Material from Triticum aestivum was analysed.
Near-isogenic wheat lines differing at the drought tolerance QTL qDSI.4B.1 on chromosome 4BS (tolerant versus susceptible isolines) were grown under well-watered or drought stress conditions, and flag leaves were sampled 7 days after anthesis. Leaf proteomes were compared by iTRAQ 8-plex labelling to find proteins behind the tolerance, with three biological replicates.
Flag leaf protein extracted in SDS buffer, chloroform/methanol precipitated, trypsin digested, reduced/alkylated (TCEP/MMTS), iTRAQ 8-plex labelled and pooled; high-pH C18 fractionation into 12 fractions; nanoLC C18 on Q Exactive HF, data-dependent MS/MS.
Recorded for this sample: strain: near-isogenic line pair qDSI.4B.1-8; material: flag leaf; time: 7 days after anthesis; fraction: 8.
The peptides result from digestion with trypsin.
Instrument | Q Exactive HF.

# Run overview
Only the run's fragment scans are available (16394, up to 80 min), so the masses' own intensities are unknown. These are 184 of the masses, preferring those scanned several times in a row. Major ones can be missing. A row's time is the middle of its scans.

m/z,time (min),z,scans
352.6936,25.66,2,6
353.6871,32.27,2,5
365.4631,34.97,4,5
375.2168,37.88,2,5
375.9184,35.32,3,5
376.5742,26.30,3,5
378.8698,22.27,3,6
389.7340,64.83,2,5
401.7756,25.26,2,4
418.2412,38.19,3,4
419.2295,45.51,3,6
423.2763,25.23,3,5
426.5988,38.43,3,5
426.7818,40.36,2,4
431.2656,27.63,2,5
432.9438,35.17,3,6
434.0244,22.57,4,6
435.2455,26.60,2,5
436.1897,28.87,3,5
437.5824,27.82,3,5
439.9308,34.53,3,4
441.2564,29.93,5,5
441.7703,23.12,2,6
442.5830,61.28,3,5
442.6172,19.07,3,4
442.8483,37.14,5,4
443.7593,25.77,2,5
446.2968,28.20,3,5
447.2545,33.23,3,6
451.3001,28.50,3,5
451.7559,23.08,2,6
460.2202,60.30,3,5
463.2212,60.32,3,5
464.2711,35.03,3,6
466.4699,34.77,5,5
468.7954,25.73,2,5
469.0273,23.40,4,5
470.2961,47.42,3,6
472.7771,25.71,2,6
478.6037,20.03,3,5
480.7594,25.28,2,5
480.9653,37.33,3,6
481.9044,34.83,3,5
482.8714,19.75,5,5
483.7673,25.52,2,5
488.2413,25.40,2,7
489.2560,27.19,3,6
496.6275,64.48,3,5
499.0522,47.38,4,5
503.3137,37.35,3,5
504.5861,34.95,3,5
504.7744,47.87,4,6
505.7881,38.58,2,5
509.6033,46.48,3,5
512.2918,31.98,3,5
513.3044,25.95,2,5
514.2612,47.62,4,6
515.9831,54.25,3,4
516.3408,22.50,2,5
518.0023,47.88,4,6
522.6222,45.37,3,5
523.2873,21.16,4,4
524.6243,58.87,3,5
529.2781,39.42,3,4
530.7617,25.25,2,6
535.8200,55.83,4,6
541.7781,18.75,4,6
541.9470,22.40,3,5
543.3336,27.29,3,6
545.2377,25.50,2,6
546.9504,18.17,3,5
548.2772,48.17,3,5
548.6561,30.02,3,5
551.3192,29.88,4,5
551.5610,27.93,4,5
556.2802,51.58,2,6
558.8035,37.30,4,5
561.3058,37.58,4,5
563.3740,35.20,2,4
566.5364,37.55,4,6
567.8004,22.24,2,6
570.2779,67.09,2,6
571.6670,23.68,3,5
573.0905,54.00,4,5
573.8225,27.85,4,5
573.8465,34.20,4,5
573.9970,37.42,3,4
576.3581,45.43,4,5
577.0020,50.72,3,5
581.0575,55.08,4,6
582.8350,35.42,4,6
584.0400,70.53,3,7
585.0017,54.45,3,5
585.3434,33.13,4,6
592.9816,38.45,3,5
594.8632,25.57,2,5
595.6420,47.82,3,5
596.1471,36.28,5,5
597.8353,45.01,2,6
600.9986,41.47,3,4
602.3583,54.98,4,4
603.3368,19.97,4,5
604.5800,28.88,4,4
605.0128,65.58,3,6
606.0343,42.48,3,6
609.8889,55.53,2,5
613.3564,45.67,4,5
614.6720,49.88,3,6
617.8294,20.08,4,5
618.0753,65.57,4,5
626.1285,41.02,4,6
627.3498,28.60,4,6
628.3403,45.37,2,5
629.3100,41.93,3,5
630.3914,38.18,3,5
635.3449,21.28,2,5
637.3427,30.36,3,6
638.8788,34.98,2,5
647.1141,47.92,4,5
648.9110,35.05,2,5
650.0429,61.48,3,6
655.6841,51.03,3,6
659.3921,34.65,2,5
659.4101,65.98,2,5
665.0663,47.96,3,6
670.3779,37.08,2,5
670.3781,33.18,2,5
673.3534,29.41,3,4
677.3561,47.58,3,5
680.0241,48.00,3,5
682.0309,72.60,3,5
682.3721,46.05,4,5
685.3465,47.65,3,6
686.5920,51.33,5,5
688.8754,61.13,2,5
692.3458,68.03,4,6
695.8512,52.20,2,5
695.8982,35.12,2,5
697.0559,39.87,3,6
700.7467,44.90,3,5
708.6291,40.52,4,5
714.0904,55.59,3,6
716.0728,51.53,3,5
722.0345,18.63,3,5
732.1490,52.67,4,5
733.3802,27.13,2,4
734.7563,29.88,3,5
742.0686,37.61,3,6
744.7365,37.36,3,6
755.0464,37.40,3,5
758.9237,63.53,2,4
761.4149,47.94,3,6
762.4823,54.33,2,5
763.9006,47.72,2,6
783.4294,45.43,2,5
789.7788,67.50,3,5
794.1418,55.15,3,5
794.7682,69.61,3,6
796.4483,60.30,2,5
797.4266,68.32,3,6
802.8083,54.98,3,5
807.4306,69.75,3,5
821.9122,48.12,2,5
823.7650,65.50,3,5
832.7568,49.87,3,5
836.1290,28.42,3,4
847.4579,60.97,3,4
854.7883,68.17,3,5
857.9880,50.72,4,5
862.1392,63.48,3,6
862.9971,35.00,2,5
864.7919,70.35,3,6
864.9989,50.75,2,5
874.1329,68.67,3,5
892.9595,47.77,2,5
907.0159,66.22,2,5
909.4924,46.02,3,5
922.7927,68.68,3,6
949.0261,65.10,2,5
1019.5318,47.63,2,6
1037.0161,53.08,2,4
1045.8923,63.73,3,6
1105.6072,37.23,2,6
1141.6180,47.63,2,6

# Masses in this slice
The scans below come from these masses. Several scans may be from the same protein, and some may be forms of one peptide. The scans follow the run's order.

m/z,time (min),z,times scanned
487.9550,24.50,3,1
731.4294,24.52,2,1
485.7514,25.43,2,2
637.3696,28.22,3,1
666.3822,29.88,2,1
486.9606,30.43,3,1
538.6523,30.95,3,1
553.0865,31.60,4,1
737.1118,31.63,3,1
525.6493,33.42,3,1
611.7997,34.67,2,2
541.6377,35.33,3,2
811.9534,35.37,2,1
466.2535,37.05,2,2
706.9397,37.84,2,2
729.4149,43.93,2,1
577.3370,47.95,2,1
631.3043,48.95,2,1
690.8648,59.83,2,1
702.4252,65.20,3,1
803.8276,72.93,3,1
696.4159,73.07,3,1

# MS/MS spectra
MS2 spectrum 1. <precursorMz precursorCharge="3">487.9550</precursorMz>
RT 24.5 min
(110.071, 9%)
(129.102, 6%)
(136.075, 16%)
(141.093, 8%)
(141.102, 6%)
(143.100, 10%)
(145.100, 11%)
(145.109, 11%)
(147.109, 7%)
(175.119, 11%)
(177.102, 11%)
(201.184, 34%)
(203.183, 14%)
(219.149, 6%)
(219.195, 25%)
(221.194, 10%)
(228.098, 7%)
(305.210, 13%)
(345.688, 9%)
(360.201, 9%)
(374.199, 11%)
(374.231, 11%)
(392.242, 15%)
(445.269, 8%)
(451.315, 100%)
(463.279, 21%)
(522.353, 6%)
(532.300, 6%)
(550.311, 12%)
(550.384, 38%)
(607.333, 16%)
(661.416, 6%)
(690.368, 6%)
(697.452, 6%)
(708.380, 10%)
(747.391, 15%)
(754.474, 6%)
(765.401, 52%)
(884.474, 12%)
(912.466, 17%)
Potential peptides: {"(itraq8)-SASGTGFVK(itraq8)": "99%"}
Fragment annotation: tag ion = 305.210, b1 = 392.242, b2-H2O = 445.269, y1 = 451.315, b2 = 463.279, b3-H2O = 532.300, b3 = 550.311, y2 = 550.384, b4 = 607.333, b5-H2O = 690.368, y3 = 697.452, b5 = 708.380, b6-H2O = 747.391, y4 = 754.474, b6 = 765.401, a7 = 884.474, b7 = 912.466

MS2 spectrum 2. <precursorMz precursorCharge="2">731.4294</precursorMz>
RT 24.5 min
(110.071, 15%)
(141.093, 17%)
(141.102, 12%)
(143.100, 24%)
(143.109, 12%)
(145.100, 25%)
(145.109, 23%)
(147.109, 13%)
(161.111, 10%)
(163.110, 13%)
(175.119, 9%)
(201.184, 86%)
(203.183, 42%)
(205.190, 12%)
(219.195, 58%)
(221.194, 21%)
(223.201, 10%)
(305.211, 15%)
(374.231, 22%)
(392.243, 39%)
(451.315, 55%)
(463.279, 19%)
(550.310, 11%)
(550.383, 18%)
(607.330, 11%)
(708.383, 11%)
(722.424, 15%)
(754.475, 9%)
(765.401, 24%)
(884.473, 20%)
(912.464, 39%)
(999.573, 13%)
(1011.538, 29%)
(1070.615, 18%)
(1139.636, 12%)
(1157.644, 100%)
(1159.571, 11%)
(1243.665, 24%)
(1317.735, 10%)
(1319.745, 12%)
Same neutral mass as scan 1, in a different charge state and at about the same time. Recurring here: scan 1's b3, b4, b5, b6, b7, y1, y2 and y4.
Potential peptides: {"(itraq8)-SASGTGFVK(itraq8)": "99%"}
Fragment annotation: tag ion = 305.211, b1 = 392.243, y1 = 451.315, b2 = 463.279, b3 = 550.310, y2 = 550.383, b4 = 607.330, b5 = 708.383, precursor-H2O²⁺ = 722.424, y4 = 754.475, b6 = 765.401, a7 = 884.473, b7 = 912.464, y7 = 999.573, b8 = 1011.538, y8 = 1070.615

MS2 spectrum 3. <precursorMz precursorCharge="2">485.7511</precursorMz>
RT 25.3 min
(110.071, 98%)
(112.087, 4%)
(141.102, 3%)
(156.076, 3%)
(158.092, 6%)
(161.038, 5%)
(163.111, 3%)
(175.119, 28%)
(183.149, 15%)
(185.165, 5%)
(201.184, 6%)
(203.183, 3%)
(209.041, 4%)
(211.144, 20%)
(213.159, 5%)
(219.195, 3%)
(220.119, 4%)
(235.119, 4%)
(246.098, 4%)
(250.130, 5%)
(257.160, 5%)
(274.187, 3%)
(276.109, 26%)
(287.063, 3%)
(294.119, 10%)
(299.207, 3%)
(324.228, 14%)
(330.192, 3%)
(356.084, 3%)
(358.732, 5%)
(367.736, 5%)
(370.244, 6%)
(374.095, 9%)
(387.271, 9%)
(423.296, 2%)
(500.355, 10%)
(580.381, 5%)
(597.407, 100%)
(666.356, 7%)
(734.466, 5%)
Potential peptides: {"SC(mmts)HPILVR": "99%"}
Fragment annotation: imm. H = 110.071, imm. R-NH3 = 112.087, y1-NH3 = 158.092, y1 = 175.119, internal PI-CO = 183.149, internal LV-CO = 185.165, a2 = 209.041, internal PI = 211.144, internal LV = 213.159, internal HP = 235.119, y2-NH3 = 257.160, y2 = 274.187, internal C(mmts)H = 287.063, y5²⁺ = 299.207, internal PIL = 324.228, b3-H2O = 356.084, y6²⁺ = 367.736, y3-NH3 = 370.244, b3 = 374.095, y3 = 387.271, internal PILV = 423.296, y4 = 500.355, y5-NH3 = 580.381, y5 = 597.407, y6 = 734.466

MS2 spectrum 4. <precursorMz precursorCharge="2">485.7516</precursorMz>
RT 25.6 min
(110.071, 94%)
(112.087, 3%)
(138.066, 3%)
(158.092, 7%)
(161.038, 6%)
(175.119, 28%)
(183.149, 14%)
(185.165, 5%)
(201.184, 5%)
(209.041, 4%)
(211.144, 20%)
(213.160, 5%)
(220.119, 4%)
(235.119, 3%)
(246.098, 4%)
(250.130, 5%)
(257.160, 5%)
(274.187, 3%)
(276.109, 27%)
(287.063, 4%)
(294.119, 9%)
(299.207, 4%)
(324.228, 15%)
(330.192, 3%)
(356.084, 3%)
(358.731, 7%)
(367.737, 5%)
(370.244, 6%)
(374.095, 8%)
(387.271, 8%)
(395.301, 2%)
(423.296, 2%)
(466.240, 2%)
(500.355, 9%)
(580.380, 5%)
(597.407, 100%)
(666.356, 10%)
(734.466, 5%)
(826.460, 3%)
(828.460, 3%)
Same precursor as scan 3 and at about the same time. Shared peaks include that scan's y1, y2, y3, y4, y5, y5²⁺, y6 and y6²⁺.
Potential peptides: {"SC(mmts)HPILVR": "99%"}
Fragment annotation: imm. H = 110.071, imm. R-NH3 = 112.087, y1-NH3 = 158.092, y1 = 175.119, internal PI-CO = 183.149, internal LV-CO = 185.165, a2 = 209.041, internal PI = 211.144, internal LV = 213.160, internal HP = 235.119, y2-NH3 = 257.160, y2 = 274.187, internal C(mmts)H = 287.063, y5²⁺ = 299.207, internal PIL = 324.228, b3-H2O = 356.084, y6²⁺ = 367.737, y3-NH3 = 370.244, b3 = 374.095, y3 = 387.271, internal PILV = 423.296, y4 = 500.355, y5-NH3 = 580.380, y5 = 597.407, y6 = 734.466

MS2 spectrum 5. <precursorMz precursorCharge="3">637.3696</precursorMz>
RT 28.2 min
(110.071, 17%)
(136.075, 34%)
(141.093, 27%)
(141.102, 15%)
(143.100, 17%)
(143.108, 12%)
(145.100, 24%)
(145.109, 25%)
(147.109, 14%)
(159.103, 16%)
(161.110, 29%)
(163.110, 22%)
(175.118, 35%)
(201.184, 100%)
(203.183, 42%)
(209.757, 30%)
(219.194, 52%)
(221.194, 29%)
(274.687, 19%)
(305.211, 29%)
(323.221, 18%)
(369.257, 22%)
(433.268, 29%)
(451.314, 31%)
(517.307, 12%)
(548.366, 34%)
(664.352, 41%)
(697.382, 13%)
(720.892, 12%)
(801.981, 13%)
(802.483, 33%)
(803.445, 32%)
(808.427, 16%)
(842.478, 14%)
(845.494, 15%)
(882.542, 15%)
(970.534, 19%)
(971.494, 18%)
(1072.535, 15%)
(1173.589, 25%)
Potential peptides: {"(itraq8)-K(itraq8)TTYYQLQTR": "99%"}
Fragment annotation: imm. Y = 136.075, y1 = 175.118, tag ion = 305.211, b1²⁺ = 369.257, y4 = 517.307, y6 = 808.427, y7 = 971.494, y8 = 1072.535, y9 = 1173.589

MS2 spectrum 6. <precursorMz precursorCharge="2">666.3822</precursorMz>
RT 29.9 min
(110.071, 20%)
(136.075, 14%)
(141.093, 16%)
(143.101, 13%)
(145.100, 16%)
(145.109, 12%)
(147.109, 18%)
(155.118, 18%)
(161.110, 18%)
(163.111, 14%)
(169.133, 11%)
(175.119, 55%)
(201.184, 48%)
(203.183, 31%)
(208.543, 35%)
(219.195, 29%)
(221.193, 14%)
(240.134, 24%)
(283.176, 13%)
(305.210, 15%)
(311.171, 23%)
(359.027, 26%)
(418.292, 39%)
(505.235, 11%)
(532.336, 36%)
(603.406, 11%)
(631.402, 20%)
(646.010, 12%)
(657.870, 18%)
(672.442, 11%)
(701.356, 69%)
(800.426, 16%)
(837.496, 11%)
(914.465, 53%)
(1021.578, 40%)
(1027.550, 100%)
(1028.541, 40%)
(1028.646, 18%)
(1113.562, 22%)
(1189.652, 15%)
Potential peptides: {"(itraq8)-LNVPVSGGER": "99%"}
Fragment annotation: y1 = 175.119, tag ion = 305.210, internal NVP = 311.171, b1 = 418.292, y5 = 505.235, b2 = 532.336, a3 = 603.406, b3 = 631.402, precursor-NH3²⁺ = 657.870, y7 = 701.356, y8 = 800.426, y9 = 914.465

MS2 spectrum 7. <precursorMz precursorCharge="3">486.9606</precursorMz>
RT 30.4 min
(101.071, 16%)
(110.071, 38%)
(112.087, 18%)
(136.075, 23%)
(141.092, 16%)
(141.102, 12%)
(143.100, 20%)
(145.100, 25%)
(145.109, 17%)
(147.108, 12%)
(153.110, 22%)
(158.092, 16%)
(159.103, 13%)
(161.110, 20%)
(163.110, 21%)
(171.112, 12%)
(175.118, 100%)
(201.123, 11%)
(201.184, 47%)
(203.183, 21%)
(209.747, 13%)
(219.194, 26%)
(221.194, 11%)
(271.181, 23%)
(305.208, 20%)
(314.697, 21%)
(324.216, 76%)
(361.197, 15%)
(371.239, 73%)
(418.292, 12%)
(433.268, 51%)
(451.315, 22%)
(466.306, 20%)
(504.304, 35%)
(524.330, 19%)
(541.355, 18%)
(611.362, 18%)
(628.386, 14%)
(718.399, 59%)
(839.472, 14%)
Potential peptides: {"(itraq8)-QAVDISPLRR": "99%"}
Fragment annotation: imm. Q = 101.071, imm. R-NH3 = 112.087, y1-NH3 = 158.092, internal AV = 171.112, y1 = 175.118, internal IS = 201.123, y4²⁺ = 271.181, y5²⁺ = 314.697, y6²⁺ = 371.239, b1 = 433.268, b2 = 504.304, y4-NH3 = 524.330, y4 = 541.355, y5-NH3 = 611.362, y5 = 628.386, b4 = 718.399, y7-NH3 = 839.472

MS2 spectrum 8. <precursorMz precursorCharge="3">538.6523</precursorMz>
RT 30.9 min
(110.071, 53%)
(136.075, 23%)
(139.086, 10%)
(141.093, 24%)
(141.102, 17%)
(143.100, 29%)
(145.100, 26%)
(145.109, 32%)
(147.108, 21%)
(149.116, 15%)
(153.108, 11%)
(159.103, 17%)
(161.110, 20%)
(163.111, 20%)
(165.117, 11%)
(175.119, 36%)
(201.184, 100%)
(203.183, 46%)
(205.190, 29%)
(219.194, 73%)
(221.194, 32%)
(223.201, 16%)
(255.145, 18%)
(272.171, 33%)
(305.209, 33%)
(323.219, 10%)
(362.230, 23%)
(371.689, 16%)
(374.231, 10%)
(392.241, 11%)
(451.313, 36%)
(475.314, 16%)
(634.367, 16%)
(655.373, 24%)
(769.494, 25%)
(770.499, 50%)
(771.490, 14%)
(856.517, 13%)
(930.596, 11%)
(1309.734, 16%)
Potential peptides: {"(itraq8)-SLEFEK(itraq8)PR": "90%"}
Fragment annotation: y1 = 175.119, y2-NH3 = 255.145, y2 = 272.171, b1 = 392.241, b3 = 634.367

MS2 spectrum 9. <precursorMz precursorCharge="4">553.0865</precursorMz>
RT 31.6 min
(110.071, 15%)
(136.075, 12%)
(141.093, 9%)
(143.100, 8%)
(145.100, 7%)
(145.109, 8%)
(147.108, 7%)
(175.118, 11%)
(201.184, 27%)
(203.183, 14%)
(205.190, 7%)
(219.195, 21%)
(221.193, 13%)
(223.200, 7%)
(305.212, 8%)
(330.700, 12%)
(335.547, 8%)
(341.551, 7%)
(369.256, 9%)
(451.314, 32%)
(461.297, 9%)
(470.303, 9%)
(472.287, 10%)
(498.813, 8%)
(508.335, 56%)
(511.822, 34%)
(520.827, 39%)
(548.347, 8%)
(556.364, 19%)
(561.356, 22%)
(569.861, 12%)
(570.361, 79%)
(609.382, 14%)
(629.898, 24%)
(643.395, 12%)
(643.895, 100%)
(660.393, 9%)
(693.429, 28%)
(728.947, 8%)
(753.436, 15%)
Potential peptides: {"(itraq8)-K(itraq8)TTTVFVAGSTGK(itraq8)": "99%"}
Fragment annotation: tag ion = 305.212, b1²⁺ = 369.256, y1 = 451.314, b3-H2O²⁺ = 461.297, b3²⁺ = 470.303, y2 = 508.335, b4-H2O²⁺ = 511.822, b4²⁺ = 520.827, b5-H2O²⁺ = 561.356, b5²⁺ = 570.361, y3 = 609.382, b6²⁺ = 643.895, b7²⁺ = 693.429, b8²⁺ = 728.947, y5 = 753.436

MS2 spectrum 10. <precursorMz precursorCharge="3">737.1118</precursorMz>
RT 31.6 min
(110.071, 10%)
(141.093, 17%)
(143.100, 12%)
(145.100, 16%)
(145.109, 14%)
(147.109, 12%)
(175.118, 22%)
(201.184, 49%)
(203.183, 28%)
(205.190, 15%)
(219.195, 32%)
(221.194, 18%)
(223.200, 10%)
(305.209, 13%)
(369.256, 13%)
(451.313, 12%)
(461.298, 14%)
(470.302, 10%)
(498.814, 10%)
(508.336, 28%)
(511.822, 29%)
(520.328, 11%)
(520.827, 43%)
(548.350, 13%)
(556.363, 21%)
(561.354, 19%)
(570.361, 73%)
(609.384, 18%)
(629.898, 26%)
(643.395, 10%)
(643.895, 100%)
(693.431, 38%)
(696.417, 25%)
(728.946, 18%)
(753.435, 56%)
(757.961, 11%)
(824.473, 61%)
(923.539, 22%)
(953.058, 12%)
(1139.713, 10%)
Same neutral mass as scan 9, at another charge and at about the same time. Recurring here: scan 9's b5²⁺, b6²⁺, b7²⁺, b8²⁺, y1, y2, y3 and y5.
Potential peptides: {"(itraq8)-K(itraq8)TTTVFVAGSTGK(itraq8)": "99%"}
Fragment annotation: tag ion = 305.209, b1²⁺ = 369.256, y1 = 451.313, b3-H2O²⁺ = 461.298, b3²⁺ = 470.302, y2 = 508.336, b4-H2O²⁺ = 511.822, b4²⁺ = 520.827, b5-H2O²⁺ = 561.354, b5²⁺ = 570.361, y3 = 609.384, b6²⁺ = 643.895, b7²⁺ = 693.431, y4 = 696.417, b8²⁺ = 728.946, y5 = 753.435, y6 = 824.473, y7 = 923.539, b5 = 1139.713

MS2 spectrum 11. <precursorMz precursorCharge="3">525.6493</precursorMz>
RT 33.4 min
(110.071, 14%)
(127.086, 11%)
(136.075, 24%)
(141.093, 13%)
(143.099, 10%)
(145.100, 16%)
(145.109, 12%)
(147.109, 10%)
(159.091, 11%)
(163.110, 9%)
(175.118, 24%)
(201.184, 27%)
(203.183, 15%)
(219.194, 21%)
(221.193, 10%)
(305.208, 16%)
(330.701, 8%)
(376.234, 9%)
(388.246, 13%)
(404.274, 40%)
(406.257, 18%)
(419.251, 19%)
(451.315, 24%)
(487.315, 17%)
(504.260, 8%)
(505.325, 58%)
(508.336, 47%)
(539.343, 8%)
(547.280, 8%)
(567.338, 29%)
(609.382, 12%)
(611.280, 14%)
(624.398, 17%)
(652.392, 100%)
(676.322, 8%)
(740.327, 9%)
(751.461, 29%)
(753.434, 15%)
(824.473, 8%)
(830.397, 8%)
Relative to scan 10, this peptide measures about 634.39 Da lighter. Recurring here: that scan's y1, y2, y3, y5 and y6. Shifted by that mass: scan 10's b5 to 505.325 (b2 here).
Potential peptides: {"(itraq8)-TVFVAGSTGK(itraq8)": "99%"}
Fragment annotation: tag ion = 305.208, b1 = 406.257, y1 = 451.315, b2-H2O = 487.315, b2 = 505.325, y2 = 508.336, y3 = 609.382, a3 = 624.398, b3 = 652.392, b4 = 751.461, y5 = 753.434, y6 = 824.473

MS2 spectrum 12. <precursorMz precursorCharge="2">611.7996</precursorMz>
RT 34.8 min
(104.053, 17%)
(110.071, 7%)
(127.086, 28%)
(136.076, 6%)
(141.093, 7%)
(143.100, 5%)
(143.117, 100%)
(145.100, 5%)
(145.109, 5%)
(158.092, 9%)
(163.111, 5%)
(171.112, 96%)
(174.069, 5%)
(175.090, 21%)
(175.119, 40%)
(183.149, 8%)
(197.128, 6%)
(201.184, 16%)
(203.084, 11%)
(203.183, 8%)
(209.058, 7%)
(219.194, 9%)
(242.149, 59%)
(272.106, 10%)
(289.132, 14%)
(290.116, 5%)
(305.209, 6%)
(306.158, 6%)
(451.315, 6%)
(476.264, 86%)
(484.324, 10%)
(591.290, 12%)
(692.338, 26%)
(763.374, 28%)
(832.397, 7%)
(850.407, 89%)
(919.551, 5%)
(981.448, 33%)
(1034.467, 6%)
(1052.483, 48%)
Potential peptides: no peptide assigned

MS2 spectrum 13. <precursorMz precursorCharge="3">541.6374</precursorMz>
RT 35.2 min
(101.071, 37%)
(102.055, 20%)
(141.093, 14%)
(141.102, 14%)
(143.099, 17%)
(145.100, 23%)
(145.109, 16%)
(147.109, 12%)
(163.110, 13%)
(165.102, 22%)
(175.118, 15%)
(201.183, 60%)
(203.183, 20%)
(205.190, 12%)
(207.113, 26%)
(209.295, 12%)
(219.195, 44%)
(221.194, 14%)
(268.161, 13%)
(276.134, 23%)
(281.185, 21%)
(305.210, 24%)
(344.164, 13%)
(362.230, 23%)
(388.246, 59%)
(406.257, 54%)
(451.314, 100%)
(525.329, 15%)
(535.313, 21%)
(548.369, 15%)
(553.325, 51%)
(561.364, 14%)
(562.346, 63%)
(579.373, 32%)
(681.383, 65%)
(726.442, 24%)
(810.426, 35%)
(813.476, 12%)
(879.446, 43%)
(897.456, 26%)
Potential peptides: {"(itraq8)-TFQESFQK(itraq8)": "99%"}
Fragment annotation: imm. Q = 101.071, imm. E = 102.055, internal FQ = 276.134, tag ion = 305.210, b1 = 406.257, y1 = 451.314, a2 = 525.329, b2-H2O = 535.313, b2 = 553.325, y2-H2O = 561.364, y2-NH3 = 562.346, y2 = 579.373, b3 = 681.383, y3 = 726.442, b4 = 810.426, y4 = 813.476, b5-H2O = 879.446, b5 = 897.456

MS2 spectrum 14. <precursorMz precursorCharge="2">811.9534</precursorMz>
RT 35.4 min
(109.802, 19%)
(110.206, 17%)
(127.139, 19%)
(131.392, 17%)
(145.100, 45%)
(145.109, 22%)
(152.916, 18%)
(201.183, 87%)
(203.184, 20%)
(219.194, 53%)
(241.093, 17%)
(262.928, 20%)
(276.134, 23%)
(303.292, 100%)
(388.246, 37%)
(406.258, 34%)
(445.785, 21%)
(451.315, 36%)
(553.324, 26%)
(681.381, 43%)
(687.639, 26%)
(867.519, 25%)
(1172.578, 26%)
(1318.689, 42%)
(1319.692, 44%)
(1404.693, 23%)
The same neutral mass as scan 13, in a different charge state and at about the same time. Recurring here: that scan's b1, b2, b3 and y1.
Potential peptides: {"(itraq8)-TFQESFQK(itraq8)": "95%"}
Fragment annotation: b1 = 406.258, y1 = 451.315, b2 = 553.324, b3 = 681.381, b7 = 1172.578

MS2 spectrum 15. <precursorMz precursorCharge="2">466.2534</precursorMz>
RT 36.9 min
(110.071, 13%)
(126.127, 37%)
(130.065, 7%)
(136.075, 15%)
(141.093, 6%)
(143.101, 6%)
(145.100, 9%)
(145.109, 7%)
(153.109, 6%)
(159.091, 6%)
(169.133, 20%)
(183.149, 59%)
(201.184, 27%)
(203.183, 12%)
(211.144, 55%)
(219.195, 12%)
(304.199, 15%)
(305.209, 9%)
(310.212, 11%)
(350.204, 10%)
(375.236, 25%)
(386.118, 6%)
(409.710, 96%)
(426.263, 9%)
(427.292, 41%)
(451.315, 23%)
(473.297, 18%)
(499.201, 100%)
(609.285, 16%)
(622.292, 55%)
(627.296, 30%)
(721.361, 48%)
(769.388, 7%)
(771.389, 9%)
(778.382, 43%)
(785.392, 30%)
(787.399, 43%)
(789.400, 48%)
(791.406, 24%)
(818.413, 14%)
Potential peptides: not identified

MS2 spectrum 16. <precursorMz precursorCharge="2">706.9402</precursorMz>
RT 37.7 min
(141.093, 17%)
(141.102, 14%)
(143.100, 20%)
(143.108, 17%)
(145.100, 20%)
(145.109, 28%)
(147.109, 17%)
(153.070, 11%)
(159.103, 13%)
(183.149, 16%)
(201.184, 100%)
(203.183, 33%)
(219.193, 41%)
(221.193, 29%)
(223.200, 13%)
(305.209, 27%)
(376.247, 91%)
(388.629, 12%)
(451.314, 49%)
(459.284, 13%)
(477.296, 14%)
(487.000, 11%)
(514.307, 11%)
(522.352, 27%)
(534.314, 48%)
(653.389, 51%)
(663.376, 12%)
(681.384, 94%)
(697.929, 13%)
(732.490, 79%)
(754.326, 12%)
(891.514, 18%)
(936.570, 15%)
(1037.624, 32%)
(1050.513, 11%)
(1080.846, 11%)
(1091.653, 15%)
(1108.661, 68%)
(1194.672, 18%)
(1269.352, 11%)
Potential peptides: {"(itraq8)-ATGFPIAK(itraq8)": "99%"}
Fragment annotation: tag ion = 305.209, b1 = 376.247, y1 = 451.314, b2-H2O = 459.284, b2 = 477.296, y2 = 522.352, b3 = 534.314, a4 = 653.389, b4-H2O = 663.376, b4 = 681.384, precursor-H2O²⁺ = 697.929, y4 = 732.490, b6 = 891.514, y6 = 936.570, y7 = 1037.624

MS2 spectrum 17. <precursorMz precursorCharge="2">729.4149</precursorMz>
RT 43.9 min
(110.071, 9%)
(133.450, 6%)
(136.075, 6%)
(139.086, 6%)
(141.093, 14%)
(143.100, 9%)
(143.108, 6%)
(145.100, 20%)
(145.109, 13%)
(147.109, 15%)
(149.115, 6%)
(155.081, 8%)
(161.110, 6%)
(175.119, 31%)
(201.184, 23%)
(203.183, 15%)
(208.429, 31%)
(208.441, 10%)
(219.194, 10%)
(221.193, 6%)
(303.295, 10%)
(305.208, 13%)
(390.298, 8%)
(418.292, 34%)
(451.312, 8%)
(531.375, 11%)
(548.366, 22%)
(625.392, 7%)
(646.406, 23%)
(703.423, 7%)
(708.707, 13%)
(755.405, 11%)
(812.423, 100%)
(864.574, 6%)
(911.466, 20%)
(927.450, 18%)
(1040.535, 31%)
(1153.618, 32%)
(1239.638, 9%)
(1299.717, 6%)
Potential peptides: {"(itraq8)-ILDGPPGVTER": "99%"}
Fragment annotation: internal GP = 155.081, y1 = 175.119, a1 = 390.298, b1 = 418.292, b2 = 531.375, b3 = 646.406, b4 = 703.423, y7 = 755.405, y8 = 812.423, y9 = 927.450, y10 = 1040.535

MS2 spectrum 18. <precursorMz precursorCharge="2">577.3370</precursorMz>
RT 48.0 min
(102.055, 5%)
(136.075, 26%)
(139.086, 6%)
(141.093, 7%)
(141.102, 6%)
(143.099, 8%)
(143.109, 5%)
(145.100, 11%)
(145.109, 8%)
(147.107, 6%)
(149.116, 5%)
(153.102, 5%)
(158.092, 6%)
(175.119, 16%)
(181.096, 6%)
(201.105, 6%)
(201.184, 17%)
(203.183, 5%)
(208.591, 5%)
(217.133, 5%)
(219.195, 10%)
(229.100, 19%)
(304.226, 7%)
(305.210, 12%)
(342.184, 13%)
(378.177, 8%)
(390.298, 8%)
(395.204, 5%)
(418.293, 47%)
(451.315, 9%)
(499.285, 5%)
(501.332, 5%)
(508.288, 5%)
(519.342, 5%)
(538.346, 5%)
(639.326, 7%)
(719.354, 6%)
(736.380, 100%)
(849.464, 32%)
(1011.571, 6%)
Potential peptides: {"(itraq8)-IPMIYGR": "99%"}
Fragment annotation: imm. Y = 136.075, y1-NH3 = 158.092, y1 = 175.119, internal PM-CO = 201.105, internal PM = 229.100, tag ion = 305.210, internal PMI = 342.184, y3-NH3 = 378.177, a1 = 390.298, y3 = 395.204, b1 = 418.293, y4 = 508.288, y5 = 639.326, y6-NH3 = 719.354, y6 = 736.380

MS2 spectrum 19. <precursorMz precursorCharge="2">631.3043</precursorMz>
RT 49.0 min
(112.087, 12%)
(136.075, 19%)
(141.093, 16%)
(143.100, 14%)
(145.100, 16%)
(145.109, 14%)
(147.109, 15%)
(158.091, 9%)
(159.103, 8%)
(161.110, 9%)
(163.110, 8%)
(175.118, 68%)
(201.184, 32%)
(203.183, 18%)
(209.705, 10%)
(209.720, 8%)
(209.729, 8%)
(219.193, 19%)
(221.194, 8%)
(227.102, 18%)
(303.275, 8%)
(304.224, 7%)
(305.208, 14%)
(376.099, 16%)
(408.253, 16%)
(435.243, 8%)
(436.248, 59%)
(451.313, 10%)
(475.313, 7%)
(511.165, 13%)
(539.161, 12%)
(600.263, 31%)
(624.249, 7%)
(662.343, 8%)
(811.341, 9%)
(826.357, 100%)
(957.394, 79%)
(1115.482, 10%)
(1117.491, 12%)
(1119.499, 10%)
Potential peptides: {"(itraq8)-MPEC(mmts)YIR": "90%"}
Fragment annotation: imm. R-NH3 = 112.087, imm. Y = 136.075, y1-NH3 = 158.091, y1 = 175.118, internal PE = 227.102, internal PEC(mmts) = 376.099, a1 = 408.253, b1 = 436.248, internal PEC(mmts)Y = 539.161, y4 = 600.263, b3 = 662.343, b4 = 811.341, y6 = 826.357

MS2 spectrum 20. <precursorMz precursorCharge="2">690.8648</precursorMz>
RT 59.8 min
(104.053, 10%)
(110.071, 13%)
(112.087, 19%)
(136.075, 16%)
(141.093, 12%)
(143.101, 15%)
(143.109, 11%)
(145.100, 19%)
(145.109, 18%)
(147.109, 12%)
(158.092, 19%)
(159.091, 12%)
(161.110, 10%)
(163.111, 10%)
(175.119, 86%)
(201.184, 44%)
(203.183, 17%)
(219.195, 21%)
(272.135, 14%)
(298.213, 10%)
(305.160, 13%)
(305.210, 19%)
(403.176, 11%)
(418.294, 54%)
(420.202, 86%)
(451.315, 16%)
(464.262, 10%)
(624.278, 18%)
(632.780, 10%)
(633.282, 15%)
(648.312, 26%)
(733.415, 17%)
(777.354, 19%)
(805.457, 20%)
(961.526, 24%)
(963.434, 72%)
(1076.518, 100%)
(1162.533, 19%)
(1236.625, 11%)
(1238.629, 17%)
Potential peptides: {"(itraq8)-LWELDMNR": "99%"}
Fragment annotation: imm. M = 104.053, imm. R-NH3 = 112.087, y1-NH3 = 158.092, imm. W = 159.091, y1 = 175.119, y2-NH3 = 272.135, tag ion = 305.210, y3-NH3 = 403.176, b1 = 418.294, y3 = 420.202, y5 = 648.312, b3 = 733.415, y6 = 777.354, b5 = 961.526, y7 = 963.434

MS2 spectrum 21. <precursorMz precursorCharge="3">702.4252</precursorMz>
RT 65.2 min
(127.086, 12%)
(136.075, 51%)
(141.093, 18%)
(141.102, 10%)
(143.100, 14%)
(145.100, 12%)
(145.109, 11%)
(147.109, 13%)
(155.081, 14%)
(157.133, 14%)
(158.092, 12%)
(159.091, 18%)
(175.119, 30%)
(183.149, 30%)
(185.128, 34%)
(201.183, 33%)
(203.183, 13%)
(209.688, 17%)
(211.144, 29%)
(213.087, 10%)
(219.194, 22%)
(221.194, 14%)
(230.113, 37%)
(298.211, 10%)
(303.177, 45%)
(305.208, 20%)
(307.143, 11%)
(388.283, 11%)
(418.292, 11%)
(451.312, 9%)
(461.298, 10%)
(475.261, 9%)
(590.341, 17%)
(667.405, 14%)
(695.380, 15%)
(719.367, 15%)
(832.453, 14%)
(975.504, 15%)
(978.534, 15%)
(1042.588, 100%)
Potential peptides: {"LALAYK(itraq8)VPIITTVDGAR": "90%"}
Fragment annotation: imm. Y = 136.075, a2 = 157.133, y1-NH3 = 158.092, y1 = 175.119, internal PI-CO = 183.149, b2 = 185.128, internal PI = 211.144, b3 = 298.211, y3 = 303.177, internal AYK(itraq8) = 667.405, y7 = 719.367, y8 = 832.453, y10 = 1042.588

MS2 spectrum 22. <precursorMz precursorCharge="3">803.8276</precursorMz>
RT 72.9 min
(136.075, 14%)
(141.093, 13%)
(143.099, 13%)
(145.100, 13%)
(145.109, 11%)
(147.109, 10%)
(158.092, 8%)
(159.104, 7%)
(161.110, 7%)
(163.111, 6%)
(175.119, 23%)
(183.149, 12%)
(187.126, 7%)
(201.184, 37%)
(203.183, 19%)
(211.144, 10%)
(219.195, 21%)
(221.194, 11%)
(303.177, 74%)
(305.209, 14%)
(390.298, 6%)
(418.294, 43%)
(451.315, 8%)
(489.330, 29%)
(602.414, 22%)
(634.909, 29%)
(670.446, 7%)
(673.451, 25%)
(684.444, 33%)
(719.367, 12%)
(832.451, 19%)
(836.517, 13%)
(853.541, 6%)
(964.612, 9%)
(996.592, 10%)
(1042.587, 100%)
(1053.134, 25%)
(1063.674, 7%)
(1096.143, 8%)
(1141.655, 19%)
Against scan 21, the neutral mass is about 304.21 Da heavier. The peaks in common include scan 21's y1, y3, y7, y8 and y10. Moved by the same mass: scan 21's b2 to 489.330, b3 to 602.414.
Potential peptides: {"(itraq8)-LALAYK(itraq8)VPIITTVDGAR": "99%"}
Fragment annotation: imm. Y = 136.075, y1-NH3 = 158.092, y1 = 175.119, internal PI-CO = 183.149, internal PI = 211.144, y3 = 303.177, tag ion = 305.209, a1 = 390.298, b1 = 418.294, b2 = 489.330, b3 = 602.414, b6²⁺ = 634.909, b4 = 673.451, b7²⁺ = 684.444, y7 = 719.367, y8 = 832.451, b5 = 836.517, y16²⁺ = 996.592, y10 = 1042.587, y11 = 1141.655

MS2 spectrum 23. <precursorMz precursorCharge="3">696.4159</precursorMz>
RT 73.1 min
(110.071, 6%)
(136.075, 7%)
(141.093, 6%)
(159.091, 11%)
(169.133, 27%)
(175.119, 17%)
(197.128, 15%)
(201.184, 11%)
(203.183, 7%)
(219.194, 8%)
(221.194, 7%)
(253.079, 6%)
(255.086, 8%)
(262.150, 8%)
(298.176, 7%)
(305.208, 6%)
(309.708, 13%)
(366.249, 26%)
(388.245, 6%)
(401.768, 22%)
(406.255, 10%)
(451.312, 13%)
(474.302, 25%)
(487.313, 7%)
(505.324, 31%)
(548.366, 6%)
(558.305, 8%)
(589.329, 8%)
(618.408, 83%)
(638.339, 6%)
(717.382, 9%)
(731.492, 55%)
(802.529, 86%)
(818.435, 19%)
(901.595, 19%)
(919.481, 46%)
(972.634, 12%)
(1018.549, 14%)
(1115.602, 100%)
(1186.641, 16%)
Potential peptides: {"(itraq8)-TVLLAVAPVTTQDLVSR": "99%"}
Fragment annotation: internal PV-CO = 169.133, y1 = 175.119, internal PV = 197.128, y2 = 262.150, internal PVT = 298.176, b1 = 406.255, y4 = 474.302, b2-H2O = 487.313, b2 = 505.324, y10²⁺ = 558.305, y5 = 589.329, b3 = 618.408, y6 = 717.382, b4 = 731.492, b5 = 802.529, y7 = 818.435, b6 = 901.595, y8 = 919.481, b7 = 972.634, y9 = 1018.549, y10 = 1115.602, y11 = 1186.641

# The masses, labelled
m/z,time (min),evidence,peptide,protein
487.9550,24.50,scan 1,(itraq8)-SASGTGFVK(itraq8),"Carbamoyl phosphate synthase arginine-specific large chain, chloroplastic (A0A9R1JU58)"
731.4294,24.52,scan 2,(itraq8)-SASGTGFVK(itraq8),"Carbamoyl phosphate synthase arginine-specific large chain, chloroplastic (A0A9R1JU58)"
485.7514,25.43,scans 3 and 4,SC(mmts)HPILVR,L-ascorbate peroxidase (A0A9R1HFC6)
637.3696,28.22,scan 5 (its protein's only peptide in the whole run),(itraq8)-K(itraq8)TTYYQLQTR,Transcription elongation factor (A0A9R1HAG1) (rests on one peptide)
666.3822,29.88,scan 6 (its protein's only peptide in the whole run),(itraq8)-LNVPVSGGER,RanBD1 domain-containing protein (A0A9R1MAT5) (rests on one peptide)
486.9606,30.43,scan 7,(itraq8)-QAVDISPLRR,Small ribosomal subunit protein uS7c (A0A9R1JSD6)
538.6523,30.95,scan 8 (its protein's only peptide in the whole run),(itraq8)-SLEFEK(itraq8)PR,DUF7880 domain-containing protein (A0A3B6IV69) (rests on one peptide)
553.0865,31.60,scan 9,(itraq8)-K(itraq8)TTTVFVAGSTGK(itraq8),NAD(P)-binding domain-containing protein (A0A3B6RLA5)
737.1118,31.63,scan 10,(itraq8)-K(itraq8)TTTVFVAGSTGK(itraq8),NAD(P)-binding domain-containing protein (A0A3B6RLA5)
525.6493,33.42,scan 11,(itraq8)-TVFVAGSTGK(itraq8),NAD(P)-binding domain-containing protein (A0A3B6RLA5)
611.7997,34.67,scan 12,no label,-
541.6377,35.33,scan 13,(itraq8)-TFQESFQK(itraq8),"Carbamoyl phosphate synthase arginine-specific large chain, chloroplastic (A0A9R1JU58)"
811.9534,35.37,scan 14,(itraq8)-TFQESFQK(itraq8),"Carbamoyl phosphate synthase arginine-specific large chain, chloroplastic (A0A9R1JU58)"
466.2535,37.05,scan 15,no label,-
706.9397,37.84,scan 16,(itraq8)-ATGFPIAK(itraq8),"Carbamoyl phosphate synthase arginine-specific large chain, chloroplastic (A0A9R1JU58)"
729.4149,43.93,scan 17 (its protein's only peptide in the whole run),(itraq8)-ILDGPPGVTER,K Homology domain-containing protein (A0A9R1GBZ4) (rests on one peptide)
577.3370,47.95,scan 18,(itraq8)-IPMIYGR,L-ascorbate peroxidase (A0A9R1HFC6)
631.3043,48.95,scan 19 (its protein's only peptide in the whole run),(itraq8)-MPEC(mmts)YIR,LSM4 (rests on one peptide)
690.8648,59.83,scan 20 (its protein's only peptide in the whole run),(itraq8)-LWELDMNR,EndoU domain-containing protein (A0A9R1EVL1) (rests on one peptide)
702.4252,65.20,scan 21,LALAYK(itraq8)VPIITTVDGAR,"Carbamoyl phosphate synthase arginine-specific large chain, chloroplastic (A0A9R1JU58)"
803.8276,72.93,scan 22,(itraq8)-LALAYK(itraq8)VPIITTVDGAR,"Carbamoyl phosphate synthase arginine-specific large chain, chloroplastic (A0A9R1JU58)"
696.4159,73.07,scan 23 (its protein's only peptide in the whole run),(itraq8)-TVLLAVAPVTTQDLVSR,Transcription initiation factor IIF subunit alpha (A0A3B5YVX0) (rests on one peptide)

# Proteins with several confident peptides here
- Scans 1, 2, 13, 14, 16, 21 and 22: 4 peptides of Carbamoyl phosphate synthase arginine-specific large chain, chloroplastic (CFC21_041342, A0A9R1JU58). These scans cover residues 385-392, 460-467, 734-742 and 1117-1133 of its 1172 residues.
- Scans 3, 4 and 18: 2 peptides of L-ascorbate peroxidase (CFC21_070714, A0A9R1HFC6). These scans cover residues 62-69 and 148-154 of its 313 residues.
- Scans 9, 10 and 11: 2 peptides of NAD(P)-binding domain-containing protein (LOC123151401, A0A3B6RLA5). These scans cover residues 50-62 of its 285 residues.